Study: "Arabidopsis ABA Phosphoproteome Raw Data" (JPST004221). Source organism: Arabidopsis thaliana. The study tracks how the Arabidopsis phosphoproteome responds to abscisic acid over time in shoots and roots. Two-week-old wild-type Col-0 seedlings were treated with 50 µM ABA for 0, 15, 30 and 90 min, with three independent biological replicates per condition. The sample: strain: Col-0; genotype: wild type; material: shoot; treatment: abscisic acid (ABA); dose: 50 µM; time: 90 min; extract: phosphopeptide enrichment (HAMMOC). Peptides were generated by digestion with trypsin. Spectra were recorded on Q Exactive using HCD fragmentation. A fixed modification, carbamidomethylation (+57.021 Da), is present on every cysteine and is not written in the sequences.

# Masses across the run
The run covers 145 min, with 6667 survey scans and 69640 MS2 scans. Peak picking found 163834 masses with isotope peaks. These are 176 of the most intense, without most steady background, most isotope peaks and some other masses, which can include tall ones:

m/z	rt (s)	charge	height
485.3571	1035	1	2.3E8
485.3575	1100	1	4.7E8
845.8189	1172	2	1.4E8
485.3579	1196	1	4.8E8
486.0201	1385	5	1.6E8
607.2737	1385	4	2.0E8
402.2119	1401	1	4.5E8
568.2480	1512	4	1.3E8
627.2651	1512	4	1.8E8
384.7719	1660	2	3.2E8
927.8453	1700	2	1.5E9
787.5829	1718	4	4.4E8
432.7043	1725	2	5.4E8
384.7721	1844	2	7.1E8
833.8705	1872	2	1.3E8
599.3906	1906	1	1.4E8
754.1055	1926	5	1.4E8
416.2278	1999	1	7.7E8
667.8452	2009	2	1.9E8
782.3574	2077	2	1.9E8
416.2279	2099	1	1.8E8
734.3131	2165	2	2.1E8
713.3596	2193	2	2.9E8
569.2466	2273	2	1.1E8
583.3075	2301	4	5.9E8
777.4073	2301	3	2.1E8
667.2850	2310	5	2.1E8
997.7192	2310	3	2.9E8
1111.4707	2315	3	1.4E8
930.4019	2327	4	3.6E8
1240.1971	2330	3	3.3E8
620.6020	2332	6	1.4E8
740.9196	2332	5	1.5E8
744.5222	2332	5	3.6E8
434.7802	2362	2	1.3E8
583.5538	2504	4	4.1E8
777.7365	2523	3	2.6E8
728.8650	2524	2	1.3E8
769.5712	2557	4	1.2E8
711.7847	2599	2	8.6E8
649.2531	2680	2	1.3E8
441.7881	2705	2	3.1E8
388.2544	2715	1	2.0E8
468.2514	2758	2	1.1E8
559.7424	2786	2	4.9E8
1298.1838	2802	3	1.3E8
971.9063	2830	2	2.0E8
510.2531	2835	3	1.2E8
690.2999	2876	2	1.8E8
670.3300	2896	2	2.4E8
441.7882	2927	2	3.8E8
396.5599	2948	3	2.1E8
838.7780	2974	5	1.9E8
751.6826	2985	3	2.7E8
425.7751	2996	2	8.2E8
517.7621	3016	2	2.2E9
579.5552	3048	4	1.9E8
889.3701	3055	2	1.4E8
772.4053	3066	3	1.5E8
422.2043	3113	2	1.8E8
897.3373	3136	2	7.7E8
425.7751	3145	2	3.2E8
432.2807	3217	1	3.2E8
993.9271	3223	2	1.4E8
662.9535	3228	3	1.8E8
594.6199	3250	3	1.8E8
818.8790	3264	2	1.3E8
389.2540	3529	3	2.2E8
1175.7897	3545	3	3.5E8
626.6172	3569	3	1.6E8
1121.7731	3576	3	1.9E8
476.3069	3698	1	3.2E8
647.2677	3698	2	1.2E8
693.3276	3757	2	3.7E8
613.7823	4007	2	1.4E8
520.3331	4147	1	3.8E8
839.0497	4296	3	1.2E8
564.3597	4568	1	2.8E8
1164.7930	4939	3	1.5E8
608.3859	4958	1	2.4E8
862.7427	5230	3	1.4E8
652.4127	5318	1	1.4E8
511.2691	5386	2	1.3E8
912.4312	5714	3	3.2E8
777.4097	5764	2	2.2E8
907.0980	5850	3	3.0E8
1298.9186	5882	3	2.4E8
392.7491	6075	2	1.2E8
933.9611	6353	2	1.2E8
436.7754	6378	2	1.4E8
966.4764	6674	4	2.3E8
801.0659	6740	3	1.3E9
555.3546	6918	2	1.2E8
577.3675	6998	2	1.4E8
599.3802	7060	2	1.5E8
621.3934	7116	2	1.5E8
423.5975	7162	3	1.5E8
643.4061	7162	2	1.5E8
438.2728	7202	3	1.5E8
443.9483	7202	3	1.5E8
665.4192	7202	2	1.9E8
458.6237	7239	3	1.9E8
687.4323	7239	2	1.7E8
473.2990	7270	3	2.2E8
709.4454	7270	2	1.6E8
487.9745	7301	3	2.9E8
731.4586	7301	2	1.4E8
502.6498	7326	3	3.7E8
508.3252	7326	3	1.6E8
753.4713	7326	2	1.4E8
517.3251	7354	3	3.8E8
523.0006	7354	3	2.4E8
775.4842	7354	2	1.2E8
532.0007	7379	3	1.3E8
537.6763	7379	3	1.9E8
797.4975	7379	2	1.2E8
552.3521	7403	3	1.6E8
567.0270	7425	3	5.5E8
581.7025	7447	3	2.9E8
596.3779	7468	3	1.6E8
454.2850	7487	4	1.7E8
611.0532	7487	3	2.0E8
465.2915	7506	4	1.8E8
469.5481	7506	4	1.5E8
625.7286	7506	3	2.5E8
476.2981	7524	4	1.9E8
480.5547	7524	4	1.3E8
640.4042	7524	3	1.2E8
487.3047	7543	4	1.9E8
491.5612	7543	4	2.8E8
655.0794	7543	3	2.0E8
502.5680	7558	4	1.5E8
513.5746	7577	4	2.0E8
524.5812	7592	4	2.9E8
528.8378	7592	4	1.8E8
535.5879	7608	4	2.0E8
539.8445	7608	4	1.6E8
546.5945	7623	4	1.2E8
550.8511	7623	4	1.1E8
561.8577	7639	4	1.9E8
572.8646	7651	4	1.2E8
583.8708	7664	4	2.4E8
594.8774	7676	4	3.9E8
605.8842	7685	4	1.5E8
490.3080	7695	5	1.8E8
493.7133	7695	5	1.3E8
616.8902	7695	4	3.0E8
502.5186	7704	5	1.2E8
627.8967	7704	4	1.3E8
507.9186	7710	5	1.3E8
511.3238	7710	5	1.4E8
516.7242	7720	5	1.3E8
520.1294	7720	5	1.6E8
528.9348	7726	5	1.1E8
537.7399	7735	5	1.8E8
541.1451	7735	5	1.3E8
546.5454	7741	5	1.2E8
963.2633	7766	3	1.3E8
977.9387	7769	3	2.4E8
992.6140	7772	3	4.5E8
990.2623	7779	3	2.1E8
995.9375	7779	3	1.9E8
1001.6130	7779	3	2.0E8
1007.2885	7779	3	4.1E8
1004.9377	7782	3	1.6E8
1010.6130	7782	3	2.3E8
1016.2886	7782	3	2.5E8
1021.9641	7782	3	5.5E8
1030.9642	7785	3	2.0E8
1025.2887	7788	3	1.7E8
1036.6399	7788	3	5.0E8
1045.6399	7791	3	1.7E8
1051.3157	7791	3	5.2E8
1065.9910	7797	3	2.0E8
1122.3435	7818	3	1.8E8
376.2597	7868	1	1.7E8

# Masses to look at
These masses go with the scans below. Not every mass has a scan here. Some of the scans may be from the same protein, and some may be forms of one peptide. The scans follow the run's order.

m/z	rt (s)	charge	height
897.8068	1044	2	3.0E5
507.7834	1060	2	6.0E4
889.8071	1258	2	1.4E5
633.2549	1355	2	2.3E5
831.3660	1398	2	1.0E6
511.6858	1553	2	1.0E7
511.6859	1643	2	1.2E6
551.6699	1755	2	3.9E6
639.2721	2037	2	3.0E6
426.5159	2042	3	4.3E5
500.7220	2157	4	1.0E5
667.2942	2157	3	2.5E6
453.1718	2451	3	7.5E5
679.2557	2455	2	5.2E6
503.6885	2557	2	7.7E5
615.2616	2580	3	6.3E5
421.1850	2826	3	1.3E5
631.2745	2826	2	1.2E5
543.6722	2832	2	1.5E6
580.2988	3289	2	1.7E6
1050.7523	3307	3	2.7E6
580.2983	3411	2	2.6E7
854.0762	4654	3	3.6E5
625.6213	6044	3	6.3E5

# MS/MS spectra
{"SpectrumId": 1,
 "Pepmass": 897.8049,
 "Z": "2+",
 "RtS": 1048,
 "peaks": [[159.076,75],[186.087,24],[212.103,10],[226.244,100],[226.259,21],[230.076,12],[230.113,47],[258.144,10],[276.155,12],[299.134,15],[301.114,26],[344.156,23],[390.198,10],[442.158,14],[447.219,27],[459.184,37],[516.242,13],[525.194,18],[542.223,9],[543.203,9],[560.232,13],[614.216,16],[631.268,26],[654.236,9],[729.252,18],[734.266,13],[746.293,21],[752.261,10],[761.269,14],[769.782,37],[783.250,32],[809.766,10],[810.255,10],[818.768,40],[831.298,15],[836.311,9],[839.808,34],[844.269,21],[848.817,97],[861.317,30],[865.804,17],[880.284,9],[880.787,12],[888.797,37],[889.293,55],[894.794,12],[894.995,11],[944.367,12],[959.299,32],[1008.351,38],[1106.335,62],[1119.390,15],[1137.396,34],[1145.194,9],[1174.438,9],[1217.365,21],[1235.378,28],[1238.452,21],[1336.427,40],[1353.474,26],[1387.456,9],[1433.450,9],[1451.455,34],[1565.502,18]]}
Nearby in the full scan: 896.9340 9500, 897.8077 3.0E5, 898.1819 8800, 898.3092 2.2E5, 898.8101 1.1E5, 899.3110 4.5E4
Peak annotations:
ion	m/z
y(2) +EK	276.155
y(3) +N	390.198
y(4) +G	447.219
y(5) +S(+79.97)	614.216
y(6) +D	729.252
y(7) +D	844.269
y(8) +D	959.299
y(9) +M(+15.99)	1106.335
y(10) +E	1235.378
y(11) +T	1336.427
y(12) +D	1451.455
y(13) +N	1565.502
y(13)^2	783.250
y(14)^2 +A	818.768
b(2) +SA	159.076
b(3) +A	230.113
b(4) +N	344.156
b(5) +D	459.184
b(6) +T	560.232
b(8) +EM(+15.99)	836.311
y(2)-18	258.144
y(5)-98	516.242
y(6)-98	631.268
y(7)-98	746.293
y(8)-98	861.317
y(9)-98	1008.351
y(10)-98	1137.396
y(10)-18	1217.365
y(11)-98	1238.452
y(12)-98	1353.474
y(12)-64	1387.456
y(12)-18	1433.450
y(13)-98^2	734.266
y(14)-98^2	769.782
y(14)-18^2	809.766
y(14)-17^2	810.255
b(3)-18	212.103
b(5)-17	442.158
b(6)-18	542.223
b(6)-17	543.203
p-98^2	848.817
p-64^2	865.804
p-18^2	888.797
p-17^2	889.293
int(AN)	186.087
int(ND)	230.076
int(AND)	301.114
Candidates:
1. SAANDTEM(+15.99)DDDS(+79.97)GNEK - 0.99

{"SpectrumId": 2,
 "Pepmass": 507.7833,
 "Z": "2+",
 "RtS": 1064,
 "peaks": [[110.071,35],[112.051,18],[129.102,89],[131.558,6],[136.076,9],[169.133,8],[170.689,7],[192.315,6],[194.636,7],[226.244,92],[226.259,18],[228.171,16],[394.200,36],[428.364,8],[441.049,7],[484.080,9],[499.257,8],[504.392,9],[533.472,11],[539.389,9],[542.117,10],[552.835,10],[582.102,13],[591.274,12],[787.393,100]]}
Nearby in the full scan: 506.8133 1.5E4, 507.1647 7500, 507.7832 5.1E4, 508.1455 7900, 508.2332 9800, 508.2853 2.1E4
Peak annotations: no assignments
Candidates: no confident match

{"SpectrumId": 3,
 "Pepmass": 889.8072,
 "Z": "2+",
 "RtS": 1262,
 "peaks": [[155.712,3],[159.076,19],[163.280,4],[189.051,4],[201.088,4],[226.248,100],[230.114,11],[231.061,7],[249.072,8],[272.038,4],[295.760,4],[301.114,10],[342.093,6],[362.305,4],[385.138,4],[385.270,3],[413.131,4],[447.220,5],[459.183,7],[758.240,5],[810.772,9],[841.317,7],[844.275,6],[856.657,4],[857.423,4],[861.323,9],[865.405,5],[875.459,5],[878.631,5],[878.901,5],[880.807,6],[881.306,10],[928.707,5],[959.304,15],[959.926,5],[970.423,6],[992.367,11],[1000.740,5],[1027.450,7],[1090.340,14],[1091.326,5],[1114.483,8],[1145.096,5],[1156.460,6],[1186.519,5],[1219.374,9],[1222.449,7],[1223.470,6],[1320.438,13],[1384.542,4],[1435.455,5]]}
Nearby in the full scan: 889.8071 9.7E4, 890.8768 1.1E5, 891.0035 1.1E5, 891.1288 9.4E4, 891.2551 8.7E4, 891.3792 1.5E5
Against scan 1, this peptide measures about 16.00 Da lighter. The peaks in common include scan 1's b(2), b(3), b(5), y(4), y(7) and y(8). Moved by the same mass, divided by the ion's charge: that scan's y(9) to 1090.340, y(10) to 1219.374, y(11) to 1320.438, y(12) to 1435.455, y(14)^2 to 810.772.
Peak annotations:
ion	m/z
y(4)	447.220
y(7) +DDS(+79.97)	844.275
y(8) +D	959.304
y(9) +M	1090.340
y(10) +E	1219.374
y(11) +T	1320.438
y(12) +D	1435.455
y(14)^2 +AN	810.772
b(2) +SA	159.076
b(3) +A	230.114
b(5) +ND	459.183
y(8)-98	861.323
y(9)-98	992.367
y(11)-98	1222.449
p-18^2	880.807
int(AND)	301.114
p-18^2 iso1	881.306
Candidates:
1. SAANDTEMDDDS(+79.97)GNEK - 0.99

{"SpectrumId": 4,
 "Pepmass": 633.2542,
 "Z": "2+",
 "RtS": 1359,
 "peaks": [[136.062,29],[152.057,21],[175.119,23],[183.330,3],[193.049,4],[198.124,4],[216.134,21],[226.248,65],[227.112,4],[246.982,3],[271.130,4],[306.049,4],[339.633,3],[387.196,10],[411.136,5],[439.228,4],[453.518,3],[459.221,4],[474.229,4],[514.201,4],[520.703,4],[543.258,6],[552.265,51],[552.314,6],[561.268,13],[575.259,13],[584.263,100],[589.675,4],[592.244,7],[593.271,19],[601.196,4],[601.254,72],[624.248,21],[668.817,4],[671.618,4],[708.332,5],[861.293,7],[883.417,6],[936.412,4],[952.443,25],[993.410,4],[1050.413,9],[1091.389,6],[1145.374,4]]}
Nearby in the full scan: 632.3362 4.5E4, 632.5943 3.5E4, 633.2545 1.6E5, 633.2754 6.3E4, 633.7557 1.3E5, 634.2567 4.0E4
Peak annotations:
ion	m/z
y(1) +R	175.119
y(3) +PD	387.196
y(4) +S	474.229
y(6) +SF	708.332
b(3) +SRS(+79.97)	411.136
b(9)	1091.389
b(2)-17	227.112
b(7)-18	861.293
b(9)-98	993.410
p-98^2	584.263
p-64^2	601.254
p-18^2	624.248
Candidates:
1. SRS(+79.97)M(+15.99)SFSPDR - 0.75
2. S(+79.97)RSM(+15.99)SFSPDR - 0.20

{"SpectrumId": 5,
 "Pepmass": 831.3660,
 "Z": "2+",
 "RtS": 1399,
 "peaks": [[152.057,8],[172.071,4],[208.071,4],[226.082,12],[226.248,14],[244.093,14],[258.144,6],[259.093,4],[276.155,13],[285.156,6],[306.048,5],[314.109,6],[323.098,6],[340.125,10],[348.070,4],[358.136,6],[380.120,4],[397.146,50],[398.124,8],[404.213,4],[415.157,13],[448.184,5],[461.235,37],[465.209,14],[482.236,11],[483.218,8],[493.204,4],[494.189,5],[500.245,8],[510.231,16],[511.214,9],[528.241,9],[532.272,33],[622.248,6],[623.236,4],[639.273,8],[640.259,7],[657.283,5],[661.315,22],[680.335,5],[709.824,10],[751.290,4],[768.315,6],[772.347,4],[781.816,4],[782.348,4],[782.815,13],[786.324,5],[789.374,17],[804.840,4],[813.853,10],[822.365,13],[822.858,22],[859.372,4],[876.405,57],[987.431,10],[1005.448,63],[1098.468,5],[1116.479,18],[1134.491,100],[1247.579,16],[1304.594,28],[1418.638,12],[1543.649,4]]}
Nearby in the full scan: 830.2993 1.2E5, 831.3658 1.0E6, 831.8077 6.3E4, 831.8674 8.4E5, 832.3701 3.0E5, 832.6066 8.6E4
Peak annotations:
ion	m/z
y(2) +EK	276.155
y(3) +Q	404.213
y(4) +G	461.235
y(5) +A	532.272
y(6) +E	661.315
y(7) +Q	789.374
y(8) +S	876.405
y(9) +E	1005.448
y(10) +E	1134.491
y(11) +L	1247.579
y(12) +G	1304.594
y(13) +N	1418.638
y(13)^2	709.824
b(2) +EN	244.093
b(3) +N	358.136
b(4) +G	415.157
b(5) +L	528.241
b(6) +E	657.283
b(7) +E	786.324
y(2)-18	258.144
y(7)-17	772.347
y(8)-17	859.372
y(9)-18	987.431
y(10)-18	1116.479
b(2)-18	226.082
b(3)-18	340.125
b(4)-18	397.146
b(5)-18	510.231
b(5)-17	511.214
b(6)-18	639.273
b(6)-17	640.259
b(7)-18	768.315
a(5)	500.245
p-18^2	822.365
p-17^2	822.858
int(NG)	172.071
int(EE)	259.093
int(NGL)	285.156
Candidates:
1. ENNGLEESQEAGQEK - 0.99

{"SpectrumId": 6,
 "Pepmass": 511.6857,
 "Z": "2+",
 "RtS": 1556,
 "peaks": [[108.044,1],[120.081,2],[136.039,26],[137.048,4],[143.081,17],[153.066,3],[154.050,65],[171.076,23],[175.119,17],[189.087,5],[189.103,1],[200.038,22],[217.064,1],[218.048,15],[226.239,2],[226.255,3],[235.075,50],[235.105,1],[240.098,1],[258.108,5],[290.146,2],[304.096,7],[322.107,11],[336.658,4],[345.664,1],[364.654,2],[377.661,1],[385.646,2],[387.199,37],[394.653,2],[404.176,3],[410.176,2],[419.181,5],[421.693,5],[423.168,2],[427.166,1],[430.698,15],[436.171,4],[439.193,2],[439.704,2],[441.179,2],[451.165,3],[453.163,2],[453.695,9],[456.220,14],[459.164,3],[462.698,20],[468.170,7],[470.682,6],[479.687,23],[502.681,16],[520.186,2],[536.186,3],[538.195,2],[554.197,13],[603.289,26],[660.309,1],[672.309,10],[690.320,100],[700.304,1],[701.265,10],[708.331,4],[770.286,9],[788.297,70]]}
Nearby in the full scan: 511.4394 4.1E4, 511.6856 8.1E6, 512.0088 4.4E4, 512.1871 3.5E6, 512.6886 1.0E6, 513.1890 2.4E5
Peak annotations:
ion	m/z
y(1) +R	175.119
y(2) +D	290.146
y(3) +P	387.199
y(4) +S(+79.97)	554.197
y(5) +F	701.265
y(6) +S	788.297
y(6)^2	394.653
y(7)^2 +M(+15.99)	468.170
b(2) +SM(+15.99)	235.075
b(3) +S	322.107
y(4)-98	456.220
y(4)-18	536.186
y(5)-98	603.289
y(6)-98	690.320
y(6)-18	770.286
y(6)-98^2	345.664
y(6)-18^2	385.646
y(7)-98^2	419.181
y(7)-64^2	436.171
y(7)-18^2	459.164
b(2)-64	171.076
b(2)-18	217.064
b(3)-64	258.108
b(3)-18	304.096
b(4)-18	451.165
b(5)-98	538.195
p-98^2	462.698
p-64^2	479.687
p-18^2	502.681
int(SF)	235.105
imm. F	120.081
Candidates:
1. SM(+15.99)SFS(+79.97)PDR - 0.99

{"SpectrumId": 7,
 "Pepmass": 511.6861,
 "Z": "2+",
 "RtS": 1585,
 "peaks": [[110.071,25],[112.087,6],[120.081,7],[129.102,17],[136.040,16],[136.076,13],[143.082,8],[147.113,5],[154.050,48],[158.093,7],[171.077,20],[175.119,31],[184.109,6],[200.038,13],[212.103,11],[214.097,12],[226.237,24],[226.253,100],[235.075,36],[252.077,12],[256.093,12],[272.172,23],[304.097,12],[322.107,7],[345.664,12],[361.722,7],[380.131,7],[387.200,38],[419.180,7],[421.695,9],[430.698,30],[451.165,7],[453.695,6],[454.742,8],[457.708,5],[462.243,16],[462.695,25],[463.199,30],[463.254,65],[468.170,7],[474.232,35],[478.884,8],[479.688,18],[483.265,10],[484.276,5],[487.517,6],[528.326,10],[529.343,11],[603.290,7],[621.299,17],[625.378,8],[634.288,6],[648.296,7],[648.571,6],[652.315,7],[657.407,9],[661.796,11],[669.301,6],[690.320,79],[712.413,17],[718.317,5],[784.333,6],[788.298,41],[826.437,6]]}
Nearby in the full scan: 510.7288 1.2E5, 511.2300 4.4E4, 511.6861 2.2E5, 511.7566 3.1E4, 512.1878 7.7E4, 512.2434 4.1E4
The same precursor as scan 6 and at about the same time. A modification may sit on another residue here, which would move the fragments between the two sites. The peaks in common include that scan's b(2), y(1), y(3), y(6) and y(7)^2.
Peak annotations:
ion	m/z
y(1) +R	175.119
y(3) +PD	387.200
y(4) +S	474.232
y(5) +F	621.299
y(6) +S(+79.97)	788.298
y(7)^2 +M(+15.99)	468.170
b(2) +SM(+15.99)	235.075
y(1)-17	158.093
y(5)-18	603.290
y(6)-98	690.320
y(6)-98^2	345.664
y(7)-98^2	419.180
b(2)-64	171.077
b(3)-98	304.097
b(4)-98	451.165
p-98^2	462.695
p-64^2	479.688
imm. R-17	112.087
imm. F	120.081
Candidates:
1. SM(+15.99)S(+79.97)FSPDR - 0.98

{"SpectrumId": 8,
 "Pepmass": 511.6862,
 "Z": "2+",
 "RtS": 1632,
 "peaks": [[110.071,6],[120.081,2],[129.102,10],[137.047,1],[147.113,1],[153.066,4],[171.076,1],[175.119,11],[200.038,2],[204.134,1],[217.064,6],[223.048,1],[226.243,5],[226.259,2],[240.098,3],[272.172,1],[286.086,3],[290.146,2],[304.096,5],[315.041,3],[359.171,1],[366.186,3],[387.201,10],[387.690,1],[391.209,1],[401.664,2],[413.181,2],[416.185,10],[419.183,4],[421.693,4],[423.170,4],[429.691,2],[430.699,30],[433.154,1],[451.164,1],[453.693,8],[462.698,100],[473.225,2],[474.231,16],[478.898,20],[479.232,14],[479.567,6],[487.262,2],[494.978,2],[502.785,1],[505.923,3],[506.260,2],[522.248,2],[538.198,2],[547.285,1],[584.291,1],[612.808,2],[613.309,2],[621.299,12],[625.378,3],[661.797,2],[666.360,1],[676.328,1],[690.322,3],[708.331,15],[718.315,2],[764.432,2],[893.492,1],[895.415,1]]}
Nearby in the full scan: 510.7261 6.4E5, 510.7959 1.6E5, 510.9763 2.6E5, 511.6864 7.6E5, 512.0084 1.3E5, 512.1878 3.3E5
The same precursor as scan 7. A modification may sit on another residue here, which would move the fragments between the two sites. Recurring here: that scan's y(1), y(3), y(4) and y(5).
Peak annotations:
ion	m/z
y(1) +R	175.119
y(2) +D	290.146
y(3) +P	387.201
y(4) +S	474.231
y(5) +F	621.299
y(6) +S	708.331
b(2) +S(+79.97)M(+15.99)	315.041
y(6)-18	690.322
y(7)-18^2	419.183
b(2)-98	217.064
b(3)-98	304.096
b(4)-98	451.164
b(5)-98	538.198
p-98^2	462.698
imm. F	120.081
Candidates:
1. S(+79.97)M(+15.99)SFSPDR - 0.99

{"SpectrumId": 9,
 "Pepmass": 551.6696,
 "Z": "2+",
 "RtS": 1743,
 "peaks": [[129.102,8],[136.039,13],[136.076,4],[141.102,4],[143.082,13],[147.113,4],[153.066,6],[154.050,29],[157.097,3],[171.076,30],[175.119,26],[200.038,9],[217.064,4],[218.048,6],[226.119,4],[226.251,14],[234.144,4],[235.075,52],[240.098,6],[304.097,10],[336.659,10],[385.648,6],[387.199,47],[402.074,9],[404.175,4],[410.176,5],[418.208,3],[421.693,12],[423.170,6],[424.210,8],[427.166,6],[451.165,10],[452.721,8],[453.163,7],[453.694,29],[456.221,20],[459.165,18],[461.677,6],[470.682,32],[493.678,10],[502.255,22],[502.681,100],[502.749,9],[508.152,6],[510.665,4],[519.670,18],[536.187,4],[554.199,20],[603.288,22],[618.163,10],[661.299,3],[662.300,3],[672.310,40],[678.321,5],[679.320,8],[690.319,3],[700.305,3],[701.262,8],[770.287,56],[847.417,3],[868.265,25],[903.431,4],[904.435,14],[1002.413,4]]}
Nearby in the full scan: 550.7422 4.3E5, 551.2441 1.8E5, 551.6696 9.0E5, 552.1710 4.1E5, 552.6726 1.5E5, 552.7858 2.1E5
Relative to scan 8, this peptide measures about 79.97 Da heavier. Recurring here: that scan's y(1) and y(3). Shifted by that mass: that scan's y(4) to 554.199, y(5) to 701.262.
Peak annotations:
ion	m/z
y(1) +R	175.119
y(3) +PD	387.199
y(4) +S(+79.97)	554.199
y(5) +F	701.262
y(6) +S(+79.97)	868.265
y(7)^2 +M(+15.99)	508.152
b(2) +SM(+15.99)	235.075
b(3) +S(+79.97)	402.074
y(4)-98	456.221
y(4)-18	536.187
y(5)-98	603.288
y(6)-98	770.287
y(6)-98^2	385.648
y(7)-98^2	459.165
b(2)-64	171.076
b(2)-18	217.064
b(3)-98	304.097
b(4)-98	451.165
b(5)-98	618.163
p-98^2	502.681
p-64^2	519.670
Candidates:
1. SM(+15.99)S(+79.97)FS(+79.97)PDR - 0.99

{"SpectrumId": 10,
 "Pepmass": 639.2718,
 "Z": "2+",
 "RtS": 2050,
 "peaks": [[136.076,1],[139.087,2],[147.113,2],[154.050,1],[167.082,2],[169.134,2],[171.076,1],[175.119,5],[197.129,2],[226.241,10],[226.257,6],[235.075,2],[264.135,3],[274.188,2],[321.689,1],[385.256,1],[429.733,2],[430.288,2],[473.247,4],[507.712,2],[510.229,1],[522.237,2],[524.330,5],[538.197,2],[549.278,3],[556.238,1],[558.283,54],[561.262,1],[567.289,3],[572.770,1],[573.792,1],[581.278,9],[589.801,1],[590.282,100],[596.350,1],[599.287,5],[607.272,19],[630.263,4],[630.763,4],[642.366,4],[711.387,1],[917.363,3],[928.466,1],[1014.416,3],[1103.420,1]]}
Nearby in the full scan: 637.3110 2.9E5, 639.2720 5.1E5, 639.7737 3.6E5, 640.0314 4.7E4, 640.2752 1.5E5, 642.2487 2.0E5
Relative to scan 7, this peptide measures about 255.17 Da heavier. Recurring here: scan 7's b(2) and y(1). Shifted by that mass: scan 7's y(3) to 642.366 (y(5) here).
Peak annotations:
ion	m/z
y(1) +R	175.119
y(2) +V	274.188
y(3) +R	430.288
y(5) +PD	642.366
y(5)^2	321.689
y(8)^2 +SFS(+79.97)	522.237
b(2) +SM(+15.99)	235.075
b(9)	1103.420
y(6)-98	711.387
y(7)-98^2	429.733
y(8)-98^2	473.247
b(2)-64	171.076
b(5)-98	538.197
p-98^2	590.282
p-64^2	607.272
p-18^2	630.263
p-17^2	630.763
Candidates:
1. SM(+15.99)SFS(+79.97)PDRVR - 0.98

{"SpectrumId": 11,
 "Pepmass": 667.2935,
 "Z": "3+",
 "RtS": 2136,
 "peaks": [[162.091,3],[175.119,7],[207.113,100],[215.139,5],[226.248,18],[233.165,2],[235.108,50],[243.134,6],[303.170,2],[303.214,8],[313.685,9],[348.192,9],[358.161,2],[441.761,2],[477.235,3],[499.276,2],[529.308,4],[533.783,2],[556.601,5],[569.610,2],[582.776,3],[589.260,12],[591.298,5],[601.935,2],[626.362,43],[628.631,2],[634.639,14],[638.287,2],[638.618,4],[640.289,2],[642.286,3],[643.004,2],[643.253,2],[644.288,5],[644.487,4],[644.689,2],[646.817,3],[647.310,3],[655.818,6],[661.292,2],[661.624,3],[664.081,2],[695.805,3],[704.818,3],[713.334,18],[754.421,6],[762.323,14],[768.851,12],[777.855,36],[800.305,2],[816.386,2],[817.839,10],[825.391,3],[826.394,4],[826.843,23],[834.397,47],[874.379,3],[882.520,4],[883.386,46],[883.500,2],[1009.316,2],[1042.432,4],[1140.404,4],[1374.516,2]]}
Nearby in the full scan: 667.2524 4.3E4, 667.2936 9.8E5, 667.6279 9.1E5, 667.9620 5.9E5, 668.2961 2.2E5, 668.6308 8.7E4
Peak annotations:
ion	m/z
y(1) +R	175.119
y(2) +K	303.214
y(4) +PE	529.308
y(5) +P	626.362
y(5)^2	313.685
y(6) +Q	754.421
y(7) +K	882.520
y(7)^2	441.761
y(8)^2 +D	499.276
y(9)^2 +S(+79.97)	582.776
y(10)^2 +D	640.289
y(12)^2 +DE	762.323
y(13)^2 +E	826.843
y(14)^2 +L	883.386
y(14)^3	589.260
y(15)^3 +F	638.287
b(2) +SF	235.108
b(3) +L	348.192
b(4) +E	477.235
b(11)	1374.516
y(9)-98^2	533.783
y(10)-98^2	591.298
y(11)-98^2	655.818
y(11)-18^2	695.805
y(12)-98^2	713.334
y(13)-98^2	777.855
y(13)-18^2	817.839
y(14)-98^2	834.397
y(14)-18^2	874.379
a(2)	207.113
p-98^3	634.639
p-18^3	661.292
p-17^3	661.624
int(LE-28)	215.139
int(LE)	243.134
int(LED)	358.161
y(15)^3 iso1	638.618
Candidates:
1. SFLEDEDS(+79.97)DKQPPEKR - 0.99

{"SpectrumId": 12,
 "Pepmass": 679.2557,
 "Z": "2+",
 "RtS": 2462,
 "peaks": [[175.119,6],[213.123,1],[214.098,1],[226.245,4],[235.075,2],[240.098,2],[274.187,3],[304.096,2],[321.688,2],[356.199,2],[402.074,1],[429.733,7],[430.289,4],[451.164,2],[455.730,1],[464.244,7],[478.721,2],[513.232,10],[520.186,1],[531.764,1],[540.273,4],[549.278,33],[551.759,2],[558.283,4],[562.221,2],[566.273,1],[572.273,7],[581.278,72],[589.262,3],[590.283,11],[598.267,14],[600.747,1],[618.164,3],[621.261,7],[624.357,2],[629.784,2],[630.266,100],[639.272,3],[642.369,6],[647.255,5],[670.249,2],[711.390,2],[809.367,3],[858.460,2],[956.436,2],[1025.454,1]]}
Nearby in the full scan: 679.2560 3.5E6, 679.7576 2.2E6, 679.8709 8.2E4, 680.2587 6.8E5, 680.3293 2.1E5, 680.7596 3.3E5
Against scan 10, the neutral mass is about 79.97 Da heavier. Shared peaks include that scan's b(2), y(1), y(2), y(3), y(5) and y(5)^2. Moved by the same mass, divided by the ion's charge: scan 10's y(8)^2 to 562.221.
Peak annotations:
ion	m/z
y(1) +R	175.119
y(2) +V	274.187
y(3) +R	430.289
y(5) +PD	642.369
y(5)^2	321.688
y(6) +S(+79.97)	809.367
y(7) +F	956.436
y(7)^2	478.721
y(8)^2 +S(+79.97)	562.221
b(2) +SM(+15.99)	235.075
b(3) +S(+79.97)	402.074
y(5)-18	624.357
y(6)-98	711.390
y(6)-98^2	356.199
y(7)-98	858.460
y(7)-98^2	429.733
y(8)-98	1025.454
y(8)-98^2	513.232
b(3)-98	304.096
b(4)-98	451.164
b(5)-98	618.164
p-98^2	630.266
p-64^2	647.255
p-18^2	670.249
Candidates:
1. SM(+15.99)S(+79.97)FS(+79.97)PDRVR - 0.99

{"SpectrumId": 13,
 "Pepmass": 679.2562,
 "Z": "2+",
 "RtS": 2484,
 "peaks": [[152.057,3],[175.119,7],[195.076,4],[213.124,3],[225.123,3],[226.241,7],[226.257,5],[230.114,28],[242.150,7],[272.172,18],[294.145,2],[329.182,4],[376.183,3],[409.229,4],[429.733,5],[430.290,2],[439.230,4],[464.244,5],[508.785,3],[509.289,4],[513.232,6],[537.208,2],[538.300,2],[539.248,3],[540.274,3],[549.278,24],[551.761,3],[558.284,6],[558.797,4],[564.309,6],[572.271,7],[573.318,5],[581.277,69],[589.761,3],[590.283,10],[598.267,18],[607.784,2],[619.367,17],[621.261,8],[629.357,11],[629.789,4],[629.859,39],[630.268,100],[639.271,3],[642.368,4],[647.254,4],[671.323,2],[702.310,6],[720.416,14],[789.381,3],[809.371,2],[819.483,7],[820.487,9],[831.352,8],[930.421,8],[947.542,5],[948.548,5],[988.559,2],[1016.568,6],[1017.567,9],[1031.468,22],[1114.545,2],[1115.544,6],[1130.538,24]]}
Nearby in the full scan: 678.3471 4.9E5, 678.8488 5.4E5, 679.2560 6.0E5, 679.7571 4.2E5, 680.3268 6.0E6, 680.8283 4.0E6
The same precursor as scan 12 and at about the same time. Recurring here: that scan's y(1), y(3), y(5) and y(6).
Peak annotations:
ion	m/z
y(1) +R	175.119
y(3) +RV	430.290
y(5) +PD	642.368
y(6) +S(+79.97)	809.371
y(7)-98^2	429.733
y(8)-98^2	513.232
p-98^2	630.268
p-64^2	647.254
Candidates:
1. SM(+15.99)S(+79.97)FS(+79.97)PDRVR - 0.55
2. S(+79.97)M(+15.99)SFS(+79.97)PDRVR - 0.40

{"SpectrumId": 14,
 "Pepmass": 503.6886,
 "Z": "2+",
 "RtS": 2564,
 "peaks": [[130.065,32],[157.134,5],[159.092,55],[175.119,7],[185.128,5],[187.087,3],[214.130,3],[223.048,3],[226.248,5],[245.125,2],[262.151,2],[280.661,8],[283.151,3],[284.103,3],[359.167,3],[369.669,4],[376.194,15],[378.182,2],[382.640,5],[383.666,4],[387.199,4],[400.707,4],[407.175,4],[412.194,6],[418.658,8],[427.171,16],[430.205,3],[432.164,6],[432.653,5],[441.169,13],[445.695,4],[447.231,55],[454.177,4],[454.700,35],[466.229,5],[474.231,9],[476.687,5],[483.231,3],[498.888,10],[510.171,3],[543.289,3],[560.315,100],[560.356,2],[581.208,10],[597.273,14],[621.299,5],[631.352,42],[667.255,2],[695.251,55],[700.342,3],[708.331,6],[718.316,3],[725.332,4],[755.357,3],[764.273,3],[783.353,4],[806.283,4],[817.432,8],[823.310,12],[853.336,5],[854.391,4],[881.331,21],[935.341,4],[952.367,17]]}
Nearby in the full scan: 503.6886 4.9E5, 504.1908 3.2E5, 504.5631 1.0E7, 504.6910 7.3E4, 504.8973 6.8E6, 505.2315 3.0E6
Relative to scan 7, the neutral mass is about 16.00 Da lighter. Shared peaks include that scan's y(1), y(3), y(4) and y(5).
Peak annotations:
ion	m/z
y(1) +R	175.119
y(3) +PD	387.199
y(4) +S	474.231
y(5) +F	621.299
y(6) +S	708.331
p-98^2	454.700
Candidates:
1. S(+79.97)MSFSPDR - 0.90

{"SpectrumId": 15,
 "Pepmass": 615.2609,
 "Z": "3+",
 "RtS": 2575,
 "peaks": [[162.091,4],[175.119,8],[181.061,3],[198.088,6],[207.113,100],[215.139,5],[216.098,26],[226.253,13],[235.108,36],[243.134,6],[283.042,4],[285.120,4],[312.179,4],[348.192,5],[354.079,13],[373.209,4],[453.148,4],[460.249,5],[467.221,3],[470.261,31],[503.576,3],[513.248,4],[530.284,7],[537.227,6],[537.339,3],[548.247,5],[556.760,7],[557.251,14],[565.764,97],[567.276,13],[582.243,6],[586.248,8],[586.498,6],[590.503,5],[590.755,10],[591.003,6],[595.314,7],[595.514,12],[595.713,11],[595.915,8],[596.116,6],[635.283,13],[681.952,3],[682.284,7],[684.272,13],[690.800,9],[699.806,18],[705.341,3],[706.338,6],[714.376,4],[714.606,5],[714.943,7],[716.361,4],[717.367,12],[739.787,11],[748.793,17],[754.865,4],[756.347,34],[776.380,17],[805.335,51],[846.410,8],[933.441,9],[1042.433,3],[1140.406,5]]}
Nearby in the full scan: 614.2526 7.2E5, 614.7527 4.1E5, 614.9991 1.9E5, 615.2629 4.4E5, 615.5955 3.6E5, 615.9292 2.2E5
Against scan 11, the neutral mass is about 156.10 Da lighter. Recurring here: that scan's b(2) and b(3). Moved by the same mass, divided by the ion's charge: scan 11's y(4) to 373.209 (y(3) here), y(5) to 470.261 (y(4) here), y(12)^2 to 684.272 (y(11)^2 here), y(13)^2 to 748.793 (y(12)^2 here), y(14)^2 to 805.335 (y(13)^2 here).
Peak annotations:
ion	m/z
y(3) +PEK	373.209
y(4) +P	470.261
y(11)^2	684.272
y(12)^2 +E	748.793
y(13)^2 +L	805.335
y(13)^3	537.227
y(14)^3 +F	586.248
b(2) +SF	235.108
b(3) +L	348.192
y(9)-98^2	513.248
y(11)-98^2	635.283
y(12)-98^2	699.806
y(12)-18^2	739.787
y(13)-98^2	756.347
a(2)	207.113
int(LE-28)	215.139
int(LE)	243.134
Candidates:
1. SFLEDEDS(+79.97)DKQPPEK - 0.90

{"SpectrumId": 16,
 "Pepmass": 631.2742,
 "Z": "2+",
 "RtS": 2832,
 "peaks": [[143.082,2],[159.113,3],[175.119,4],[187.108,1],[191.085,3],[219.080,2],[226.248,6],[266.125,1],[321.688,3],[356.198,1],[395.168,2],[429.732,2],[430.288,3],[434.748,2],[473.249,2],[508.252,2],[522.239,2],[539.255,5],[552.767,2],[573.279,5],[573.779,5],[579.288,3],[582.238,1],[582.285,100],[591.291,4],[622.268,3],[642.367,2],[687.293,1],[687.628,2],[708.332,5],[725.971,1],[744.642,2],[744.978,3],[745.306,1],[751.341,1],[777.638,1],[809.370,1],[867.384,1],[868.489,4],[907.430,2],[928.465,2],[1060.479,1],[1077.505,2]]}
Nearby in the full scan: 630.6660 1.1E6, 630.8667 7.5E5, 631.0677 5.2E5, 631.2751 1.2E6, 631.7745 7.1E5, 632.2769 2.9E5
Against scan 10, this peptide measures about 16.00 Da lighter. Recurring here: that scan's y(1), y(3), y(5), y(5)^2 and y(8)^2. Shifted by that mass: that scan's b(2) to 219.080.
Peak annotations:
ion	m/z
y(1) +R	175.119
y(3) +RV	430.288
y(5) +PD	642.367
y(5)^2	321.688
y(6) +S(+79.97)	809.370
y(8)^2 +SF	522.239
b(2) +SM	219.080
y(6)-98^2	356.198
y(7)-98^2	429.732
y(8)-98^2	473.249
a(2)	191.085
p-98^2	582.285
p-18^2	622.268
Candidates:
1. SMSFS(+79.97)PDRVR - 0.99

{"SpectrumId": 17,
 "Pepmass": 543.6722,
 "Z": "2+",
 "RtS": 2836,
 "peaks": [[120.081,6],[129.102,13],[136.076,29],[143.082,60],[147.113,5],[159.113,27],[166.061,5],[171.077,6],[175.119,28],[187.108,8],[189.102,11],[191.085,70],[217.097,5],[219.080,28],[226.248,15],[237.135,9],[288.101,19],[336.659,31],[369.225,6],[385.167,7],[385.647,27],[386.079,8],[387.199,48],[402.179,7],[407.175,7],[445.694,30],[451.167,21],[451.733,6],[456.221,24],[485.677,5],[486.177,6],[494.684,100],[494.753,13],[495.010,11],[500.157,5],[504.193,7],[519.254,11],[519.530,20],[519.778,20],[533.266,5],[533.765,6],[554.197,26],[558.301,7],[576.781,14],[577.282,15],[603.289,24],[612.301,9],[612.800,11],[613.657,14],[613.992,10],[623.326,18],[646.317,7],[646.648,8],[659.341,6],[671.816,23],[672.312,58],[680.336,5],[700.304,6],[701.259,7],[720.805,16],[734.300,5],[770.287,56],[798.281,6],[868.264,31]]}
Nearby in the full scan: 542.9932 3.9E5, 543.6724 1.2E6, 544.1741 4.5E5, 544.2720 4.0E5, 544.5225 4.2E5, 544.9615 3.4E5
Against scan 14, this peptide measures about 79.97 Da heavier. Recurring here: scan 14's y(1) and y(3). Moved by the same mass: that scan's y(4) to 554.197, y(5) to 701.259.
Peak annotations:
ion	m/z
y(1) +R	175.119
y(3) +PD	387.199
y(4) +S(+79.97)	554.197
y(5) +F	701.259
y(6) +S(+79.97)	868.264
y(7)^2 +M	500.157
b(2) +SM	219.080
b(3) +S(+79.97)	386.079
y(4)-98	456.221
y(5)-98	603.289
y(6)-98	770.287
y(6)-98^2	385.647
y(7)-98^2	451.167
b(3)-98	288.101
a(2)	191.085
p-98^2	494.684
imm. F	120.081
Candidates:
1. SMS(+79.97)FS(+79.97)PDR - 0.99

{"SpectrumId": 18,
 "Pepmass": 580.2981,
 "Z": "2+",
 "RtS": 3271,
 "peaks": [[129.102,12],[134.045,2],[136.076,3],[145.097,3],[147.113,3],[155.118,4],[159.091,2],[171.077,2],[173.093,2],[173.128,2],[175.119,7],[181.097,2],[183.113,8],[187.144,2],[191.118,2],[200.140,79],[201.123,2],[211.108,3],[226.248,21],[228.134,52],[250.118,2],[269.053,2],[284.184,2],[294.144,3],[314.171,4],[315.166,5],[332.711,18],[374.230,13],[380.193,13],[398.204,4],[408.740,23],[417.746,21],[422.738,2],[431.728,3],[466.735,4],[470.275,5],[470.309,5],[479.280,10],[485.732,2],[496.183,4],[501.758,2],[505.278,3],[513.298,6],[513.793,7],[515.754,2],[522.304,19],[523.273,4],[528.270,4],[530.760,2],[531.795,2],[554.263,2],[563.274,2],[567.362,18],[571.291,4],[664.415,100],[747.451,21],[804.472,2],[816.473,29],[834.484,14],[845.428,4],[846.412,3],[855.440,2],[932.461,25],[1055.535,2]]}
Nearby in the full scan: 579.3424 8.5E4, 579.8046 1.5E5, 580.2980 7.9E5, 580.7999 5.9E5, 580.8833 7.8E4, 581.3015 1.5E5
Peak annotations:
ion	m/z
y(1) +R	175.119
y(4) +PVV	470.309
y(5) +P	567.362
y(5)^2	284.184
y(6) +P	664.415
y(6)^2	332.711
y(7) +T(+79.97)	845.428
y(8) +S	932.461
y(8)^2	466.735
y(9)^2 +L	523.273
b(2) +NL	228.134
b(3) +S	315.166
b(4) +T(+79.97)	496.183
y(7)-98	747.451
y(7)-98^2	374.230
y(8)-98	834.484
y(8)-98^2	417.746
b(2)-17	211.108
b(4)-98	398.204
a(2)	200.140
p-18^2	571.291
int(LS-28)	173.128
int(LS-18)	183.113
int(LS)	201.123
int(ST(+79.97))	269.053
Candidates:
1. NLST(+79.97)PPPVVR - 0.99

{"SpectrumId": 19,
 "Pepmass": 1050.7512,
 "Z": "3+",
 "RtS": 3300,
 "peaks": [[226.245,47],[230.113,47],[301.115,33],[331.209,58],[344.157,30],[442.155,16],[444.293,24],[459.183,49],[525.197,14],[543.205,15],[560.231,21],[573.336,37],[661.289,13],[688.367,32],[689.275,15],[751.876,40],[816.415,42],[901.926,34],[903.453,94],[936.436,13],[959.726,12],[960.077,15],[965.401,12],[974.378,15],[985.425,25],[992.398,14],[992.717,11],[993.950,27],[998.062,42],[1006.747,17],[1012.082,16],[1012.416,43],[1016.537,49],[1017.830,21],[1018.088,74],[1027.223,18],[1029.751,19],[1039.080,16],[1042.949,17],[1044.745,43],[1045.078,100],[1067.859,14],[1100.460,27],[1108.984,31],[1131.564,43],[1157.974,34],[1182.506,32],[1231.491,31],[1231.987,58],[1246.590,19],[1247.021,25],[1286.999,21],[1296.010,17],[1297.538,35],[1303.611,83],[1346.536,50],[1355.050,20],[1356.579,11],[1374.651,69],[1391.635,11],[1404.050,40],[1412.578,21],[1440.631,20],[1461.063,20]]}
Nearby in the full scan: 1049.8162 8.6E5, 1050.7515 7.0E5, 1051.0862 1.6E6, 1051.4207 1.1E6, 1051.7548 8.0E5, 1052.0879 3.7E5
Against scan 1, this peptide measures about 1355.64 Da heavier. Shared peaks include scan 1's b(3), b(4), b(5) and b(6). Moved by the same mass, divided by the ion's charge: that scan's y(13)^2 to 1461.063 (y(26)^2 here).
Peak annotations:
ion	m/z
y(3) +GVR	331.209
y(4) +I	444.293
y(5) +E	573.336
y(6) +D	688.367
y(7) +Q	816.415
y(8) +S	903.453
y(9) +L	1016.537
y(10) +D	1131.564
y(11) +D	1246.590
y(12) +G	1303.611
y(13) +A	1374.651
y(14)^2 +K	751.876
y(17)^2 +GNE	901.926
y(18)^2 +S(+79.97)	985.425
y(19)^2 +D	1042.949
y(20)^2 +D	1100.460
y(21)^2 +D	1157.974
y(22)^2 +M(+15.99)	1231.491
y(23)^2 +E	1296.010
y(24)^2 +T	1346.536
y(25)^2 +D	1404.050
y(26)^2 +N	1461.063
y(26)^3	974.378
y(27)^3 +A	998.062
b(3) +SAA	230.113
b(4) +N	344.157
b(5) +D	459.183
b(6) +T	560.231
b(7) +E	689.275
b(20)^2	1067.859
y(18)-98^2	936.436
y(19)-98^2	993.950
y(21)-98^2	1108.984
y(22)-98^2	1182.506
y(23)-98^2	1247.021
y(23)-18^2	1286.999
y(24)-98^2	1297.538
y(25)-98^2	1355.050
b(5)-17	442.155
b(6)-17	543.205
p-98^3	1018.088
p-18^3	1044.745
p-17^3	1045.078
int(AND)	301.115
y(22)^2 iso1	1231.987
Candidates:
1. SAANDTEM(+15.99)DDDS(+79.97)GNEKAGDDLSQDEIGVR - 0.99

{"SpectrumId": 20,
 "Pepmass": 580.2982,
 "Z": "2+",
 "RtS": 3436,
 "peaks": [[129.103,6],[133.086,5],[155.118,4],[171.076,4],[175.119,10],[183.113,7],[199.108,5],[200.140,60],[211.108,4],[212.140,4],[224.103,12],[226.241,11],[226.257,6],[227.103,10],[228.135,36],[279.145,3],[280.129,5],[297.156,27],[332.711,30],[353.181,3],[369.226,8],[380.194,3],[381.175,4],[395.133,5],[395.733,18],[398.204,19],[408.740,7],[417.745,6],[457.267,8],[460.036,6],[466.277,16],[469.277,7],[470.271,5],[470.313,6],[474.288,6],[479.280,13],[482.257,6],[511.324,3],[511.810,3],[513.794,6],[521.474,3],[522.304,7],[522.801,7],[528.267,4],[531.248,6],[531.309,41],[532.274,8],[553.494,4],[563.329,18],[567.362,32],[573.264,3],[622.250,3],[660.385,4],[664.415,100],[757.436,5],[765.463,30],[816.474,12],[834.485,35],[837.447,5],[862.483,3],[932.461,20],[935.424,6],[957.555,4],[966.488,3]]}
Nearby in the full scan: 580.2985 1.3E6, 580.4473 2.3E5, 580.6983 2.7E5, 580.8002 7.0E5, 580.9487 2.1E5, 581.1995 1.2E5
Same precursor as scan 18, but 3 min later. A modification may sit on another residue here, which would move the fragments between the two sites. Shared peaks include that scan's b(2), y(1), y(4), y(5), y(6), y(6)^2 and y(8).
Peak annotations:
ion	m/z
y(1) +R	175.119
y(4) +PVV	470.313
y(5) +P	567.362
y(6) +P	664.415
y(6)^2	332.711
y(7) +T	765.463
y(8) +S(+79.97)	932.461
b(2) +NL	228.135
b(3) +S(+79.97)	395.133
y(8)-98	834.485
y(8)-98^2	417.745
y(9)-98^2	474.288
b(2)-17	211.108
b(3)-98	297.156
b(4)-98	398.204
a(2)	200.140
p-98^2	531.309
int(TP)	199.108
Candidates:
1. NLS(+79.97)TPPPVVR - 0.99

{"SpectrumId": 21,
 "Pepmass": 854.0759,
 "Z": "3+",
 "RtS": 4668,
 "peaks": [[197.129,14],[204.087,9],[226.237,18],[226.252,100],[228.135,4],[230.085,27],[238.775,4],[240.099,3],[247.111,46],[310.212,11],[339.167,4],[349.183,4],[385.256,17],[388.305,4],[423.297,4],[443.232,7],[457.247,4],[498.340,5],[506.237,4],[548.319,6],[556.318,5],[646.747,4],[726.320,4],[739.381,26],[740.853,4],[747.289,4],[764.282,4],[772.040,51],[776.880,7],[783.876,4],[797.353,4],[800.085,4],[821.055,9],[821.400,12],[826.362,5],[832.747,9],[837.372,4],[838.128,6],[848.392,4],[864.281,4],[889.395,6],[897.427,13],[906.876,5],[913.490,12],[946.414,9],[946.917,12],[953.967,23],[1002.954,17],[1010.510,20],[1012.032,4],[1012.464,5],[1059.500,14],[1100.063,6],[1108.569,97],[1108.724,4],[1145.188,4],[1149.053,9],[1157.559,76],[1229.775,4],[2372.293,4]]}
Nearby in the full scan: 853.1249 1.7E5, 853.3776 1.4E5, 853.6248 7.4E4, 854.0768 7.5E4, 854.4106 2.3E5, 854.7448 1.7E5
Peak annotations:
ion	m/z
y(3) +SSR	349.183
y(6) +PLS(+79.97)	726.320
y(8)^2 +ER	506.237
y(15)^2	889.395
y(16)^2 +N	946.414
y(17)^2 +L	1002.954
y(18)^2 +I	1059.500
y(20)^2 +PV	1157.559
y(20)^3	772.040
y(21)^3 +M(+15.99)	821.055
b(2) +VM(+15.99)	247.111
b(4) +PV	443.232
b(5) +I	556.318
y(8)-98	913.490
y(8)-98^2	457.247
y(13)-98^2	740.853
y(16)-98^2	897.427
y(17)-98^2	953.967
y(18)-98^2	1010.510
y(20)-98^2	1108.569
y(20)-17^2	1149.053
p-64^3	832.747
p-17^3	848.392
int(PV)	197.129
int(LN)	228.135
int(PVI)	310.212
int(PVIL)	423.297
y(16)^2 iso1	946.917
Candidates:
1. VM(+15.99)PVILNQASTTYDERPLS(+79.97)SSR - 0.75
2. VM(+15.99)PVILNQASTTYDERPLSS(+79.97)SR - 0.05
3. VM(+15.99)PVILNQASTTYDERPLSSS(+79.97)R - 0.05

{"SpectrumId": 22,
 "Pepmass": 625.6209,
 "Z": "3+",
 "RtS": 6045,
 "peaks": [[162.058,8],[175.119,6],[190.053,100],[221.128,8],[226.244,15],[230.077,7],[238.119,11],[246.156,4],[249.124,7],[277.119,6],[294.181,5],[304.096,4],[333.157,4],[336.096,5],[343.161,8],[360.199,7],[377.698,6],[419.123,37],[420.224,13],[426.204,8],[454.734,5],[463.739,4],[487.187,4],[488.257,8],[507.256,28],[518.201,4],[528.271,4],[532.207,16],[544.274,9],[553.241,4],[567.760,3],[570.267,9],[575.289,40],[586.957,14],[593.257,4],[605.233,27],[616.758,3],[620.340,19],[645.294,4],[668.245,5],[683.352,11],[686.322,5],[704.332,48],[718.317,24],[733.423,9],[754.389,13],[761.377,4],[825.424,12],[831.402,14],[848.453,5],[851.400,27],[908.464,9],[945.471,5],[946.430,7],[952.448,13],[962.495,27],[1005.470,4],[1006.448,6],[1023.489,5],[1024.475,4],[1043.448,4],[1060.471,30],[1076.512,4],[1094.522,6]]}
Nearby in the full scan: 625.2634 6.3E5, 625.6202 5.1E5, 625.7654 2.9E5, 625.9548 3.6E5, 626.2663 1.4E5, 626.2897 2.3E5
Peak annotations:
ion	m/z
y(1) +R	175.119
y(2) +A	246.156
y(3) +N	360.199
y(4) +Q	488.257
y(5) +S	575.289
y(6) +E	704.332
y(7) +F	851.400
y(7)^2	426.204
y(8) +T	952.448
y(9) +A	1023.489
y(10) +A	1094.522
b(3) +S(+79.97)PA	336.096
b(6) +FNA	668.245
y(6)-18	686.322
y(9)-18	1005.470
y(10)-18	1076.512
y(14)-18^2	761.377
b(3)-98	238.119
b(6)-98	570.267
b(7)-98	683.352
b(8)-98	754.389
b(9)-98	825.424
b(10)-18	1006.448
int(AFN)	333.157
Candidates:
1. S(+79.97)PAFNALAATFESQNAR - 0.99

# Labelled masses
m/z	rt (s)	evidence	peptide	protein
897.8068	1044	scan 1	SAANDTEM(+15.99)DDDS(+79.97)GNEK	OCRE domain-containing protein (A0A5S9Y2N8)
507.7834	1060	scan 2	not assigned	-
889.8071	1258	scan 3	SAANDTEMDDDS(+79.97)GNEK	OCRE domain-containing protein (A0A5S9Y2N8)
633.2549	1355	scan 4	SRS(+79.97)M(+15.99)SFSPDR (site uncertain)	VLN4
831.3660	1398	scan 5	ENNGLEESQEAGQEK	Expressed protein (Q9SL96)
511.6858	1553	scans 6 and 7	SM(+15.99)SFS(+79.97)PDR	VLN4
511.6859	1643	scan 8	S(+79.97)M(+15.99)SFSPDR	VLN4
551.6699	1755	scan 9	SM(+15.99)S(+79.97)FS(+79.97)PDR	VLN4
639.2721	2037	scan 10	SM(+15.99)SFS(+79.97)PDRVR	VLN4
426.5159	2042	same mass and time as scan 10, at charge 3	SM(+15.99)SFS(+79.97)PDRVR	VLN4
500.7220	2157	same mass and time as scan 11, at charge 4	SFLEDEDS(+79.97)DKQPPEKR	OCRE domain-containing protein (A0A5S9Y2N8)
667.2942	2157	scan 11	SFLEDEDS(+79.97)DKQPPEKR	OCRE domain-containing protein (A0A5S9Y2N8)
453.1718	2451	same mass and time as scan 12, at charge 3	SM(+15.99)S(+79.97)FS(+79.97)PDRVR	VLN4
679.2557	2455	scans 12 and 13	SM(+15.99)S(+79.97)FS(+79.97)PDRVR	VLN4
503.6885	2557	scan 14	S(+79.97)MSFSPDR	VLN4
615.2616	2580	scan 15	SFLEDEDS(+79.97)DKQPPEK	OCRE domain-containing protein (A0A5S9Y2N8)
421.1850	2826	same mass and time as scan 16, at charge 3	SMSFS(+79.97)PDRVR	VLN4
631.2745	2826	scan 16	SMSFS(+79.97)PDRVR	VLN4
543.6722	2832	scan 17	SMS(+79.97)FS(+79.97)PDR	VLN4
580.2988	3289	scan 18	NLST(+79.97)PPPVVR	VLN4
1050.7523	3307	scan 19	SAANDTEM(+15.99)DDDS(+79.97)GNEKAGDDLSQDEIGVR	OCRE domain-containing protein (A0A5S9Y2N8)
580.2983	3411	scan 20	NLS(+79.97)TPPPVVR	VLN4
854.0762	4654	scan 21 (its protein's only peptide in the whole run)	VM(+15.99)PVILNQASTTYDERPLS(+79.97)SSR (site uncertain)	KTN80.2 (rests on one peptide)
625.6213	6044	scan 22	S(+79.97)PAFNALAATFESQNAR	VLN4

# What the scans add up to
- Scans 1, 3, 11, 15 and 19: 4 peptides of OCRE domain-containing protein (C24_LOCUS21622, A0A5S9Y2N8). These scans cover residues 13-28 and 147-175 of its 351 residues.
- Scans 4, 6, 7, 8, 9, 10, 12, 13, 14, 16, 17, 18, 20 and 22: 5 peptides of Villin-4 (VLN4, O65570). These scans cover residues 771-782 and 787-813 of its 974 residues.